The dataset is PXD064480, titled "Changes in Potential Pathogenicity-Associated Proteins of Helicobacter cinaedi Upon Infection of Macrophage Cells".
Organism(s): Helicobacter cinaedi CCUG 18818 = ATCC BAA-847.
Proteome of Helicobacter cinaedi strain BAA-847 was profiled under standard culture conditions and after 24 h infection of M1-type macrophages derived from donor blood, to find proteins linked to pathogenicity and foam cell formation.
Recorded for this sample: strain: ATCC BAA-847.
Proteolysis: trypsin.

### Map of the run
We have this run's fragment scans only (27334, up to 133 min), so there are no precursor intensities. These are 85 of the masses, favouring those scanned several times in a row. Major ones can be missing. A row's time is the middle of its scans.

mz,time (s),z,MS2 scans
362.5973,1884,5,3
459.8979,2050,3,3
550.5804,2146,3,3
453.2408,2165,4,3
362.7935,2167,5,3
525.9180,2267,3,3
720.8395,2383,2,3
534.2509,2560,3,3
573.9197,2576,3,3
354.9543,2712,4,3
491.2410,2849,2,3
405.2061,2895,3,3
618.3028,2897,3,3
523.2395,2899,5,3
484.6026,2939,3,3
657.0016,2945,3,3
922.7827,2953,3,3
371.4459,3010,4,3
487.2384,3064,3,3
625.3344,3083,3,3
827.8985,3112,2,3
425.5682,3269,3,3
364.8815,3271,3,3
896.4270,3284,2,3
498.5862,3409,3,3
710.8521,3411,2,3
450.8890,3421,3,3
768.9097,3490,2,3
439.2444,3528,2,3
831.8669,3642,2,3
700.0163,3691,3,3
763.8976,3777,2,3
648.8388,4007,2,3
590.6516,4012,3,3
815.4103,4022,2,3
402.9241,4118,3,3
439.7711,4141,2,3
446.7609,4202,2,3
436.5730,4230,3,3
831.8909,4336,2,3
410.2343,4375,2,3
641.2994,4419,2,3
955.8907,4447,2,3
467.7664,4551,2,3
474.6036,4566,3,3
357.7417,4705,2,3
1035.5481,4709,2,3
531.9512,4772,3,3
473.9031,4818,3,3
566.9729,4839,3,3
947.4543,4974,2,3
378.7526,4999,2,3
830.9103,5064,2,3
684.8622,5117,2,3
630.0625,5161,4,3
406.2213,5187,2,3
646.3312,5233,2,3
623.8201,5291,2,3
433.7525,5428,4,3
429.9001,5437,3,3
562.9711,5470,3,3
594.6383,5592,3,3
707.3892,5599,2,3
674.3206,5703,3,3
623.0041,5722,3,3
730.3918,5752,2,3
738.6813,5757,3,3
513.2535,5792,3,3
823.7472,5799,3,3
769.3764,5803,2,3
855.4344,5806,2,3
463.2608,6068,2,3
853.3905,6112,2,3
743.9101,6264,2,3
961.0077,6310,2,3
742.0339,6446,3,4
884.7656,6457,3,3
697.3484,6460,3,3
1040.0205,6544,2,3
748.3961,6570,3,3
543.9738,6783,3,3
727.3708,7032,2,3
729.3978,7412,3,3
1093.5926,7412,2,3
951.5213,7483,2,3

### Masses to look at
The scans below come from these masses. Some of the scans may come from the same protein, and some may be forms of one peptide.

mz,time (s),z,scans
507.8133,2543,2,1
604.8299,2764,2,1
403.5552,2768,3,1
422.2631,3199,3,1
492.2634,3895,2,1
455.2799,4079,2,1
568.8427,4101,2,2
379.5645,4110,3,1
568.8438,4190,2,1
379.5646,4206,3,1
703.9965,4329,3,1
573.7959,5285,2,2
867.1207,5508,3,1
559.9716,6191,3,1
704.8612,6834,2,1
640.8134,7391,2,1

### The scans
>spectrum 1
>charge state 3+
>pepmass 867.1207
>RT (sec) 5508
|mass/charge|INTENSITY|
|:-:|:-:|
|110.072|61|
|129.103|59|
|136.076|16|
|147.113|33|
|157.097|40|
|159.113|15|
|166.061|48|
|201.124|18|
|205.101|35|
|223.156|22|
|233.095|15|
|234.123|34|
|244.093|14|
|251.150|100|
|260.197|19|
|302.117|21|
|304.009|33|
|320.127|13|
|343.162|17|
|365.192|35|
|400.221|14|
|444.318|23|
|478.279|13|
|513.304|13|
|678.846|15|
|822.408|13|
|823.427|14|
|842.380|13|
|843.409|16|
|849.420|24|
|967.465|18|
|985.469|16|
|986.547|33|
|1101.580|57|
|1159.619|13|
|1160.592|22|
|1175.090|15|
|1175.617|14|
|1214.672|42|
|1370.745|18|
Proposed sequence: not identified

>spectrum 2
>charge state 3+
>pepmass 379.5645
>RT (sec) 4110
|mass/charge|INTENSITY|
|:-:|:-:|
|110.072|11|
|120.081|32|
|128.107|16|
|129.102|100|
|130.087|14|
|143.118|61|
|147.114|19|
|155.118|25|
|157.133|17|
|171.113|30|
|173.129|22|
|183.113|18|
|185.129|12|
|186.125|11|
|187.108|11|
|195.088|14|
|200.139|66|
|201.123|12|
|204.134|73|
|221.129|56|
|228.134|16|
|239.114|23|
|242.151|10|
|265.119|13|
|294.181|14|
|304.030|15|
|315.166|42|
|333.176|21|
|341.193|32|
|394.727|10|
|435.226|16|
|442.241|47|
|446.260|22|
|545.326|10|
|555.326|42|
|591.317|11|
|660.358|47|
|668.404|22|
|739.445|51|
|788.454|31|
Proposed sequence: NLAVALITHGK
Match confidence: very high
Source protein: Large ribosomal subunit protein bL17 (rplQ, A0AAI8QGL2)
Peak annotations:
- 110.07: imm. H
- 129.10: y1-H2O+
- 130.09: y1-NH3+
- 147.11: y1+
- 186.13: y2-H2O+
- 187.11: y2-NH3+
- 200.14: a2+
- 204.13: y2+
- 228.13: b2+
- 242.15: int(AVA)
- 341.19: y3+
- 442.24: y4+
- 555.33: y5+
- 668.40: y6+
- 739.45: y7+
Likely also present: VTFKDVIEGK/3 at m/z 379.22, with b2+ 201.12, y3+ 333.18, y4+ 446.26, y5+ 545.33, b5+ 591.32, y6+ 660.36, y7+ 788.45

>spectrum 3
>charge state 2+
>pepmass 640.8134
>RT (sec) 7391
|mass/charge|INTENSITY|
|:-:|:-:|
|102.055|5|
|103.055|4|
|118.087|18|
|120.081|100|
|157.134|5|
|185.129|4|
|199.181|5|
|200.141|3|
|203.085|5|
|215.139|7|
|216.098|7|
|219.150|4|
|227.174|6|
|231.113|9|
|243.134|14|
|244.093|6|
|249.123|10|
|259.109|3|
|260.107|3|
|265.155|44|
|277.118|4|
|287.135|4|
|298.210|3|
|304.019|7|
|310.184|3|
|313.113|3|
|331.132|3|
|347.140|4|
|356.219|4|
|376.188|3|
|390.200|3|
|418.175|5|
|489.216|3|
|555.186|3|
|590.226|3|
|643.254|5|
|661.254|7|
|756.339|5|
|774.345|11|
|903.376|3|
Proposed sequence: GDASQMAIIEFV
Match confidence: very high
Source protein: Large ribosomal subunit protein bL17 (rplQ, A0AAI8QGL2)
Peak annotations:
- 102.06: imm. E
- 118.09: y1+
- 120.08: imm. F
- 157.13: int(AI-CO)
- 185.13: int(AI)
- 199.18: int(II-CO)
- 203.09: int(MA)
- 215.14: int(IE-CO)
- 216.10: a3+
- 227.17: int(II)
- 243.13: int(IE)
- 244.09: b3+
- 249.12: int(EF-CO)
- 259.11: int(EF-H2O)
- 260.11: int(QM)
- 265.16: y2+
- 277.12: int(EF)
- 287.14: int(ASQ)
- 298.21: int(AII)
- 313.11: b4-H2O+
- 347.14: int(SQM)
- 356.22: int(IIE)
- 376.19: y3-H2O+
- 390.20: int(IEF)
- 418.18: int(ASQM)
- 590.23: b6+
- 643.25: b7-H2O+
- 756.34: b8-H2O+
- 774.35: b8+

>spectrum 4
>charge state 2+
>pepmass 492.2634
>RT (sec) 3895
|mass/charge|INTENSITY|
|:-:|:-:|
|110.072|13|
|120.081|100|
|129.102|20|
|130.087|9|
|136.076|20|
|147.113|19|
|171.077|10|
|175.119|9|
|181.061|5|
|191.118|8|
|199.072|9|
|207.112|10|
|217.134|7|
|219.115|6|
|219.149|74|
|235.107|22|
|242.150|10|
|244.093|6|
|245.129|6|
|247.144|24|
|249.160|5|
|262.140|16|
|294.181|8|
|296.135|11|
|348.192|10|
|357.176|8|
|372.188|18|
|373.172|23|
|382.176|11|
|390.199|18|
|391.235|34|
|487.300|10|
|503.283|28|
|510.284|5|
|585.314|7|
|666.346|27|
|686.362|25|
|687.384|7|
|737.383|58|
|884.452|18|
Proposed sequence: VFAYLQDK
Match confidence: very high
Source protein: Large ribosomal subunit protein bL17 (rplQ, A0AAI8QGL2)
Peak annotations:
- 120.08: imm. F
- 129.10: y1-H2O+
- 130.09: y1-NH3+
- 136.08: imm. Y
- 147.11: y1+
- 191.12: int(FA-CO)
- 207.11: int(AY-CO)
- 219.12: int(FA)
- 219.15: a2+
- 235.11: int(AY)
- 242.15: int(LQ)
- 244.09: int(QD)
- 247.14: b2+
- 262.14: y2+
- 348.19: int(AYL)
- 357.18: int(LQD)
- 372.19: y3-H2O+
- 373.17: y3-NH3+
- 382.18: int(FAY)
- 390.20: y3+
- 503.28: y4+
- 666.35: y5+
- 737.38: y6+
- 884.45: y7+

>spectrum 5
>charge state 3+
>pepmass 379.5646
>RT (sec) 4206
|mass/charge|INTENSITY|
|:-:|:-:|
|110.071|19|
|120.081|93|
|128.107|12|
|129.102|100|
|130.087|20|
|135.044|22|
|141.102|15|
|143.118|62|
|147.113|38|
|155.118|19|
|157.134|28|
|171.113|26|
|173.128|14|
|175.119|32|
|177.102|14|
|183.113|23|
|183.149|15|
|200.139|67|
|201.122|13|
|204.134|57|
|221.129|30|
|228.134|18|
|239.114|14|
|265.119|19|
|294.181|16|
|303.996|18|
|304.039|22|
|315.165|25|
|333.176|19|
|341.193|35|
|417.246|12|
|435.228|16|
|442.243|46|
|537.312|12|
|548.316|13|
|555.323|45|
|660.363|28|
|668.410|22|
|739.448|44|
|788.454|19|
Same precursor as scan 2, but 2 min later. Shared peaks include that scan's b2+, y1+, y2+, y3+, y4+, y5+, y6+ and y7+.
Proposed sequence: NLAVALITHGK
Match confidence: very high
Source protein: Large ribosomal subunit protein bL17 (rplQ, A0AAI8QGL2)
Peak annotations:
- 110.07: imm. H
- 129.10: y1-H2O+
- 130.09: y1-NH3+
- 147.11: y1+
- 200.14: a2+
- 204.13: y2+
- 228.13: b2+
- 341.19: y3+
- 442.24: y4+
- 537.31: y5-H2O+
- 555.32: y5+
- 668.41: y6+
- 739.45: y7+

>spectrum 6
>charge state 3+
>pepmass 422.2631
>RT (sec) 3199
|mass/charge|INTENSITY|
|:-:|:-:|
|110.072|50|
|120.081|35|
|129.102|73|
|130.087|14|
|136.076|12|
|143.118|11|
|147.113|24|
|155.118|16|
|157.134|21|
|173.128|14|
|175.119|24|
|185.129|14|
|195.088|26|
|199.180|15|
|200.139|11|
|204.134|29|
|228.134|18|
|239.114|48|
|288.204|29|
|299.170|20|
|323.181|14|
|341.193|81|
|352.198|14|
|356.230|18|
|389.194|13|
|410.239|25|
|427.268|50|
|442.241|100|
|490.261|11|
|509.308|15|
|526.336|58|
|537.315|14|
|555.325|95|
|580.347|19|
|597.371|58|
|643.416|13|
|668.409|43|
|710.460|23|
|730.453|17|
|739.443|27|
Against scan 5, the neutral mass is about 128.10 Da heavier. Recurring here: scan 5's y1+, y2+, y3+, y4+, y5+, y6+ and y7+. Moved by the same mass: scan 5's b2+ to 356.23 (b3+ here).
Proposed sequence: KNLAVALITHGK
Match confidence: very high
Source protein: Large ribosomal subunit protein bL17 (rplQ, A0AAI8QGL2)
Peak annotations:
- 110.07: imm. H
- 129.10: y1-H2O+
- 130.09: y1-NH3+
- 147.11: y1+
- 157.13: int(LA-CO)
- 185.13: int(LA)
- 195.09: int(HG)
- 200.14: int(NL-CO)
- 204.13: y2+
- 228.13: int(NL)
- 239.11: int(TH)
- 299.17: int(NLA)
- 323.18: y3-H2O+
- 341.19: y3+
- 352.20: int(ITH)
- 356.23: b3+
- 410.24: b4-NH3+
- 427.27: b4+
- 442.24: y4+
- 509.31: b5-NH3+
- 526.34: b5+
- 537.32: y5-H2O+
- 555.33: y5+
- 580.35: b6-NH3+
- 597.37: b6+
- 668.41: y6+
- 710.46: b7+
- 739.44: y7+

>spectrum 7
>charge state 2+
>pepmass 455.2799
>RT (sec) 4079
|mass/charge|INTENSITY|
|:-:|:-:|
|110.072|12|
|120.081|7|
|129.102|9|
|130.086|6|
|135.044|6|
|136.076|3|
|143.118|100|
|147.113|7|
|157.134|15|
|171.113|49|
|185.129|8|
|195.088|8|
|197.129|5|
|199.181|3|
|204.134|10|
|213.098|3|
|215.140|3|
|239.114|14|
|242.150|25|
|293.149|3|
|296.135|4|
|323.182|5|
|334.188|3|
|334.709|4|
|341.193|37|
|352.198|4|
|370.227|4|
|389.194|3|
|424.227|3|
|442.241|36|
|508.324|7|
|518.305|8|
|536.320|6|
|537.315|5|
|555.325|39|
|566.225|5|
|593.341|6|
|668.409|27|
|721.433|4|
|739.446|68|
Relative to scan 2, this peptide measures about 227.13 Da lighter. Recurring here: scan 2's y1+, y2+, y3+, y4+, y5+, y6+ and y7+.
Proposed sequence: AVALITHGK
Match confidence: very high
Source protein: Large ribosomal subunit protein bL17 (rplQ, A0AAI8QGL2)
Peak annotations:
- 110.07: imm. H
- 129.10: y1-H2O+
- 130.09: y1-NH3+
- 143.12: a2+
- 147.11: y1+
- 157.13: int(AL-CO)
- 171.11: b2+
- 185.13: int(AL)
- 195.09: int(HG)
- 197.13: int(IT-H2O)
- 204.13: y2+
- 215.14: int(IT)
- 239.11: int(TH)
- 242.15: b3+
- 296.14: int(THG)
- 323.18: y3-H2O+
- 334.19: int(ITH-H2O)
- 334.71: y6++
- 341.19: y3+
- 352.20: int(ITH)
- 370.23: y7++
- 424.23: y4-H2O+
- 442.24: y4+
- 537.32: y5-H2O+
- 555.33: y5+
- 668.41: y6+
- 721.43: y7-H2O+
- 739.45: y7+

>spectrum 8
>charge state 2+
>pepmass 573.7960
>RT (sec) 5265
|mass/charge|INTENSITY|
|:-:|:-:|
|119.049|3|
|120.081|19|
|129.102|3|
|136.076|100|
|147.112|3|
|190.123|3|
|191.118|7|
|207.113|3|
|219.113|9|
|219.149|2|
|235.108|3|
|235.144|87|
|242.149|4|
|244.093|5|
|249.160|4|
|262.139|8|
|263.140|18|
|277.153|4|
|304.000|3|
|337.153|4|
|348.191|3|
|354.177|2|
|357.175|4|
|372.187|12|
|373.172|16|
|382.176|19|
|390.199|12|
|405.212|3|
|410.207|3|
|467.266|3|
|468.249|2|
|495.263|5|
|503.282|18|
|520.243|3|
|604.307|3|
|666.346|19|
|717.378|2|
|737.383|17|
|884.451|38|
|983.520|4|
Compared with scan 4, the neutral mass is about 163.07 Da heavier. The peaks in common include that scan's y1+, y2+, y3+, y4+, y5+, y6+ and y7+. Moved by the same mass: scan 4's b2+ to 410.21 (b3+ here).
Proposed sequence: YVFAYLQDK
Match confidence: very high
Source protein: Large ribosomal subunit protein bL17 (rplQ, A0AAI8QGL2)
Peak annotations:
- 120.08: imm. F
- 129.10: y1-H2O+
- 136.08: imm. Y
- 147.11: y1+
- 191.12: int(FA-CO)
- 207.11: int(AY-CO)
- 219.11: int(FA)
- 235.11: int(AY)
- 235.14: a2+
- 242.15: int(LQ)
- 244.09: int(QD)
- 249.16: int(YL-CO)
- 262.14: y2+
- 263.14: b2+
- 277.15: int(YL)
- 348.19: int(AYL)
- 357.18: int(LQD)
- 372.19: y3-H2O+
- 373.17: y3-NH3+
- 382.18: int(FAY)
- 390.20: y3+
- 405.21: int(YLQ)
- 410.21: b3+
- 495.26: int(FAYL)
- 503.28: y4+
- 520.24: int(YLQD)
- 666.35: y5+
- 737.38: y6+
- 884.45: y7+
- 983.52: y8+

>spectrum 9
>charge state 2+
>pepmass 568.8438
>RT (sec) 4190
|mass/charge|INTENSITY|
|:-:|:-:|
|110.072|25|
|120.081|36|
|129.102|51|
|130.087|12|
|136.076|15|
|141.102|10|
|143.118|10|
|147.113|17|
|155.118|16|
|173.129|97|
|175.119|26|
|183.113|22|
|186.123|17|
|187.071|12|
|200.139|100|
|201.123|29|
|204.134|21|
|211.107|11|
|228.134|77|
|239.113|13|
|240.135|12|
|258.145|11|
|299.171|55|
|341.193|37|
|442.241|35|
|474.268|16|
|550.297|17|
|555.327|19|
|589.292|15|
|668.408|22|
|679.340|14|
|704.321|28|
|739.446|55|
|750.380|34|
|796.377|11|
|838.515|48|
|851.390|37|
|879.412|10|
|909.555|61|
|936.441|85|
Same neutral mass as scan 5, in a different charge state and at about the same time. Recurring here: that scan's b2+, y1+, y2+, y3+, y4+, y5+, y6+ and y7+.
Proposed sequence: NLAVALITHGK
Match confidence: very high
Source protein: Large ribosomal subunit protein bL17 (rplQ, A0AAI8QGL2)
Peak annotations:
- 110.07: imm. H
- 129.10: y1-H2O+
- 130.09: y1-NH3+
- 147.11: y1+
- 186.12: y2-H2O+
- 200.14: a2+
- 204.13: y2+
- 211.11: b2-NH3+
- 228.13: b2+
- 239.11: int(TH)
- 299.17: b3+
- 341.19: y3+
- 442.24: y4+
- 555.33: y5+
- 668.41: y6+
- 739.45: y7+
- 838.52: y8+
- 909.56: y9+
Likely also present: SLGEAEEFVR/2 at m/z 568.78, with y1+ 175.12, b2+ 201.12, b3+ 258.15, y4+ 550.30, y5+ 679.34, y6+ 750.38, y8+ 936.44

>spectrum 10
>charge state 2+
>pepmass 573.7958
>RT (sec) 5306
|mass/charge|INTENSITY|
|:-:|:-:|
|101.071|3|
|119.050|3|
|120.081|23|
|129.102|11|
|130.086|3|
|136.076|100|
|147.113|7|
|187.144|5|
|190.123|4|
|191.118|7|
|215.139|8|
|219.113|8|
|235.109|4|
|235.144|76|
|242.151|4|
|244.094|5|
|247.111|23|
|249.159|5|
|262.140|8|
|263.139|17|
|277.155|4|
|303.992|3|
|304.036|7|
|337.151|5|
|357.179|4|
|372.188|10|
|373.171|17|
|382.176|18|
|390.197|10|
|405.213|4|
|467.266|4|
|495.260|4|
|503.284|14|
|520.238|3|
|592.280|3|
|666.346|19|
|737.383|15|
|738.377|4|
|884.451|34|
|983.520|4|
Same precursor as scan 8. Recurring here: scan 8's y1+, y2+, y3+, y4+, y5+, y6+, y7+ and y8+.
Proposed sequence: YVFAYLQDK
Match confidence: very high
Source protein: Large ribosomal subunit protein bL17 (rplQ, A0AAI8QGL2)
Peak annotations:
- 101.07: imm. Q
- 120.08: imm. F
- 129.10: y1-H2O+
- 130.09: y1-NH3+
- 136.08: imm. Y
- 147.11: y1+
- 191.12: int(FA-CO)
- 219.11: int(FA)
- 235.11: int(AY)
- 235.14: a2+
- 242.15: int(LQ)
- 244.09: int(QD)
- 249.16: int(YL-CO)
- 262.14: y2+
- 263.14: b2+
- 277.16: int(YL)
- 357.18: int(LQD)
- 372.19: y3-H2O+
- 373.17: y3-NH3+
- 382.18: int(FAY)
- 390.20: y3+
- 405.21: int(YLQ)
- 495.26: int(FAYL)
- 503.28: y4+
- 520.24: int(YLQD)
- 666.35: y5+
- 737.38: y6+
- 884.45: y7+
- 983.52: y8+

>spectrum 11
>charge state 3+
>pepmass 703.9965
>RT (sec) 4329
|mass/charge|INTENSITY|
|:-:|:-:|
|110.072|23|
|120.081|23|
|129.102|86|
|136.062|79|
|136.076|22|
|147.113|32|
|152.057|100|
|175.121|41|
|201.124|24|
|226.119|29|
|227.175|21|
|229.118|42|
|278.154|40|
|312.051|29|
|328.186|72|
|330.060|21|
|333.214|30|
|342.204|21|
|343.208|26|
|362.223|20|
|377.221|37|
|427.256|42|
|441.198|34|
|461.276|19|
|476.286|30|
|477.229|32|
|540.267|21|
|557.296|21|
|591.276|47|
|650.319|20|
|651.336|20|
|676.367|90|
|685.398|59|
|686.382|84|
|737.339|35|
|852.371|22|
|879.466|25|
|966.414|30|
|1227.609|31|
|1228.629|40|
Proposed sequence: no peptide assigned

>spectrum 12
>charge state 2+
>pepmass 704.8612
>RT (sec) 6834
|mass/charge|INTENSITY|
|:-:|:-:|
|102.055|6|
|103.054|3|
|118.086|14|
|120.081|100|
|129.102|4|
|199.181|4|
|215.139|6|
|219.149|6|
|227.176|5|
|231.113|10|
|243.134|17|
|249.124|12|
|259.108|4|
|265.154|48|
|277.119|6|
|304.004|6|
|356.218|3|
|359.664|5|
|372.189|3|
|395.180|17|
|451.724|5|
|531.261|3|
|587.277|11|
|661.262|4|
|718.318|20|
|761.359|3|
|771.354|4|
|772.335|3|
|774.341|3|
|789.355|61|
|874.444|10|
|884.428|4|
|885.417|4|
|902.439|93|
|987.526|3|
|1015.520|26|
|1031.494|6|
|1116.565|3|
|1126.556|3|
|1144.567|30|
Relative to scan 3, this peptide measures about 128.10 Da heavier. The peaks in common include scan 3's y1+ and y2+. Shifted by that mass: scan 3's b3+ to 372.19 (b4+ here), b6+ to 718.32 (b7+ here), b8+ to 902.44 (b9+ here).
Proposed sequence: KGDASQMAIIEFV
Match confidence: very high
Source protein: Large ribosomal subunit protein bL17 (rplQ, A0AAI8QGL2)
Peak annotations:
- 102.06: imm. E
- 118.09: y1+
- 120.08: imm. F
- 199.18: int(II-CO)
- 215.14: int(IE-CO)
- 227.18: int(II)
- 243.13: int(IE)
- 249.12: int(EF-CO)
- 259.11: int(EF-H2O)
- 265.15: y2+
- 277.12: int(EF)
- 356.22: int(IIE)
- 359.66: b7++
- 372.19: b4+
- 395.18: b8++
- 451.72: b9++
- 587.28: b6+
- 718.32: b7+
- 761.36: a8+
- 772.34: b8-NH3+
- 789.36: b8+
- 874.44: a9+
- 884.43: b9-H2O+
- 885.42: b9-NH3+
- 902.44: b9+
- 987.53: a10+
- 1015.52: b10+
- 1116.57: a11+
- 1126.56: b11-H2O+
- 1144.57: b11+

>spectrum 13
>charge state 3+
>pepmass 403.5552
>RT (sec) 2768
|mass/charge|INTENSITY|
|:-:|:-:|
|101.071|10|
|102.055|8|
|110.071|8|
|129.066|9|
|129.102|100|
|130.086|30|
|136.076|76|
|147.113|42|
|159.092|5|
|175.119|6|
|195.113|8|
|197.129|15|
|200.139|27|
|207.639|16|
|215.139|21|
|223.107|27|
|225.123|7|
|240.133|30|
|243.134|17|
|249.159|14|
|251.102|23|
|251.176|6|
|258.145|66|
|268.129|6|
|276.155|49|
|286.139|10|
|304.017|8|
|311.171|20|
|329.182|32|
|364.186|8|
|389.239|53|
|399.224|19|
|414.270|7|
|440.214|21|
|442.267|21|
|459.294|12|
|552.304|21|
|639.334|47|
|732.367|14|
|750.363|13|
Proposed sequence: AKELQSYIEK
Match confidence: very high
Source protein: Large ribosomal subunit protein bL17 (rplQ, A0AAI8QGL2)
Peak annotations:
- 101.07: imm. Q
- 102.06: imm. E
- 129.10: y1-H2O+
- 130.09: y1-NH3+
- 136.08: imm. Y
- 147.11: y1+
- 200.14: b2+
- 215.14: int(EL-CO)
- 223.11: int(SY-CO)
- 225.12: int(EL-H2O)
- 243.13: int(EL)
- 251.10: int(SY)
- 258.15: y2-H2O+
- 276.16: y2+
- 311.17: b3-H2O+
- 329.18: b3+
- 364.19: int(SYI)
- 389.24: y3+
- 414.27: a4+
- 442.27: b4+
- 552.30: y4+
- 639.33: y5+
- 750.36: y6-NH3+

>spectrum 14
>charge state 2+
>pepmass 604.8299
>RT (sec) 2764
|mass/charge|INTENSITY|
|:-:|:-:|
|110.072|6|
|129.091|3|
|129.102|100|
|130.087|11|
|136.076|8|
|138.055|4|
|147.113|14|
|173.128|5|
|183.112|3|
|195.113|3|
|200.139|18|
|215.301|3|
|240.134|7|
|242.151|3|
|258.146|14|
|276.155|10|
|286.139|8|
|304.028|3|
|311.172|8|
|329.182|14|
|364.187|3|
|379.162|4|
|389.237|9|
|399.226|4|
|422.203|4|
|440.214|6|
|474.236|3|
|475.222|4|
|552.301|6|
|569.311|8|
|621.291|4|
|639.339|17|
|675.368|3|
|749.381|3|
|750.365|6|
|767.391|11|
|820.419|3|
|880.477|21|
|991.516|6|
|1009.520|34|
The same neutral mass as scan 13, in a different charge state and at about the same time. Recurring here: that scan's b2+, b3+, y1+, y2+, y3+, y4+ and y5+.
Proposed sequence: AKELQSYIEK
Match confidence: very high
Source protein: Large ribosomal subunit protein bL17 (rplQ, A0AAI8QGL2)
Peak annotations:
- 129.10: y1-H2O+
- 130.09: y1-NH3+
- 136.08: imm. Y
- 147.11: y1+
- 183.11: b2-NH3+
- 200.14: b2+
- 242.15: int(LQ)
- 258.15: y2-H2O+
- 276.16: y2+
- 311.17: b3-H2O+
- 329.18: b3+
- 364.19: int(SYI)
- 379.16: int(QSY)
- 389.24: y3+
- 552.30: y4+
- 569.31: y9++
- 639.34: y5+
- 749.38: y6-H2O+
- 750.37: y6-NH3+
- 767.39: y6+
- 820.42: b7+
- 880.48: y7+
- 991.52: y8-H2O+
- 1009.52: y8+

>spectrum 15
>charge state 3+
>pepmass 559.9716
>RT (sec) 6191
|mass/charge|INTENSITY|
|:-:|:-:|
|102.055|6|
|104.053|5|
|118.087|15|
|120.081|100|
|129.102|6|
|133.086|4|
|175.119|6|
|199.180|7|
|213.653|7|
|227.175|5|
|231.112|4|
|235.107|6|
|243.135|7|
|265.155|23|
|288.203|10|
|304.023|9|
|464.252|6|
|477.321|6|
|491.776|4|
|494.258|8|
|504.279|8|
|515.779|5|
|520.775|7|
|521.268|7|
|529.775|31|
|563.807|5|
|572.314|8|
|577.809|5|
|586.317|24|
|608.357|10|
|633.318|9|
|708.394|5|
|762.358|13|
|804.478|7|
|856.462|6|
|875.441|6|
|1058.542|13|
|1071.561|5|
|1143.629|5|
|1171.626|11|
Against scan 12, the neutral mass is about 269.19 Da heavier. Recurring here: scan 12's y1+ and y2+. Shifted by that mass, divided by the ion's charge: scan 12's b6+ to 856.46 (b8+ here), b7++ to 494.26 (b9++ here), b8+ to 1058.54 (b10+ here), b8++ to 529.78 (b10++ here), b9+ to 1171.63 (b11+ here).
Proposed sequence: LRKGDASQMAIIEFV
Match confidence: high
Source protein: Large ribosomal subunit protein bL17 (rplQ, A0AAI8QGL2)
Peak annotations:
- 102.06: imm. E
- 104.05: imm. M
- 118.09: y1+
- 120.08: imm. F
- 243.14: int(IE)
- 265.16: y2+
- 494.26: b9++
- 529.78: b10++
- 577.81: b11-NH3++
- 586.32: b11++
- 856.46: b8+
- 1058.54: b10+
- 1143.63: a11+
- 1171.63: b11+
Likely also present: IILHMPVIEESELR/3 at m/z 560.31, with y1+ 175.12, b2+ 227.18, y2+ 288.20, b4+ 477.32, y4+ 504.28, b5+ 608.36, y5+ 633.32, y6+ 762.36, b7+ 804.48, y7+ 875.44

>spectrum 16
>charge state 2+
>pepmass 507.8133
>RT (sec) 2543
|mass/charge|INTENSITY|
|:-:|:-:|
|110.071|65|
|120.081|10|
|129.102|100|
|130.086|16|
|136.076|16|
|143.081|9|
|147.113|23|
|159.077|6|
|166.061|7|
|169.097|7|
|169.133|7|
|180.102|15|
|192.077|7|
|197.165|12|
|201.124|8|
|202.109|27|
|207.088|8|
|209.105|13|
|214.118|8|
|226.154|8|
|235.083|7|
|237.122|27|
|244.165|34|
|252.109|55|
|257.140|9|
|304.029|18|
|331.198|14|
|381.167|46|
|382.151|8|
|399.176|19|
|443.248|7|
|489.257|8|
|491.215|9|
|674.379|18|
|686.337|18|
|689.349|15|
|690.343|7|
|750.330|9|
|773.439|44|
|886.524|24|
Proposed sequence: KLVTELSPK
Match confidence: very high
Source protein: Large ribosomal subunit protein bL17 (rplQ, A0AAI8QGL2)
Peak annotations:
- 129.10: y1-H2O+
- 130.09: y1-NH3+
- 147.11: y1+
- 226.15: y2-H2O+
- 244.17: y2+
- 331.20: y3+
- 443.25: int(LVTE)
- 773.44: y7+
- 886.52: y8+

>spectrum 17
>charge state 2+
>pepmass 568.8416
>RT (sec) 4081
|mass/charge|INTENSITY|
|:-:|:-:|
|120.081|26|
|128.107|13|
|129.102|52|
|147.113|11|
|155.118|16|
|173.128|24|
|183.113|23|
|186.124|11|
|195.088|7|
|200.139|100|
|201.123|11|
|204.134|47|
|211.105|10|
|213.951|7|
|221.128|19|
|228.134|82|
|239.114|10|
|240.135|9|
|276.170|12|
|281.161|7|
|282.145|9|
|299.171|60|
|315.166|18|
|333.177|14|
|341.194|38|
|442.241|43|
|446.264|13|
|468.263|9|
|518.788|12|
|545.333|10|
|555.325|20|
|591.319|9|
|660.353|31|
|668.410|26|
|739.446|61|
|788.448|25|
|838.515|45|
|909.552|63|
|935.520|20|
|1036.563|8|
Same neutral mass as scan 2, at another charge and at about the same time. The peaks in common include scan 2's b2+, y1+, y2+, y3+, y4+, y5+, y6+ and y7+.
Proposed sequence: NLAVALITHGK
Match confidence: very high
Source protein: Large ribosomal subunit protein bL17 (rplQ, A0AAI8QGL2)
Peak annotations:
- 129.10: y1-H2O+
- 147.11: y1+
- 186.12: y2-H2O+
- 195.09: int(HG)
- 200.14: a2+
- 204.13: y2+
- 211.11: b2-NH3+
- 228.13: b2+
- 239.11: int(TH)
- 281.16: b3-H2O+
- 282.15: b3-NH3+
- 299.17: b3+
- 341.19: y3+
- 442.24: y4+
- 555.33: y5+
- 668.41: y6+
- 739.45: y7+
- 838.52: y8+
- 909.55: y9+
Likely also present: VTFKDVIEGK/2 at m/z 568.32, with b2+ 201.12, y3+ 333.18, y4+ 446.26, y5+ 545.33, y6+ 660.35, y7+ 788.45, y8+ 935.52, y9+ 1036.56

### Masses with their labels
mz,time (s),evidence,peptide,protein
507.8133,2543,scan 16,KLVTELSPK,rplQ
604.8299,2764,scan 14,AKELQSYIEK,rplQ
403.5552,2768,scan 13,AKELQSYIEK,rplQ
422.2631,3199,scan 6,KNLAVALITHGK,rplQ
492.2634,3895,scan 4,VFAYLQDK,rplQ
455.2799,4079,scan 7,AVALITHGK,rplQ
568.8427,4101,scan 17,NLAVALITHGK,rplQ
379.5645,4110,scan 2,NLAVALITHGK,rplQ
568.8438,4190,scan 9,NLAVALITHGK,rplQ
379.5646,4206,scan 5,NLAVALITHGK,rplQ
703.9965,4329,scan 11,unlabelled,-
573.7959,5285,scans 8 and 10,YVFAYLQDK,rplQ
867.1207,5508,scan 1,unlabelled,-
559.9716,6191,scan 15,LRKGDASQMAIIEFV,rplQ
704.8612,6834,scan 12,KGDASQMAIIEFV,rplQ
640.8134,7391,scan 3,GDASQMAIIEFV,rplQ

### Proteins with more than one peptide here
- Scans 2, 3, 4, 5, 6, 7, 8, 9, 10, 12, 13, 14, 15, 16 and 17: 10 peptides of Large ribosomal subunit protein bL17 (rplQ, A0AAI8QGL2). These scans cover residues 22-33, 41-50, 65-73, 78-86 and 102-116 of its 116 residues.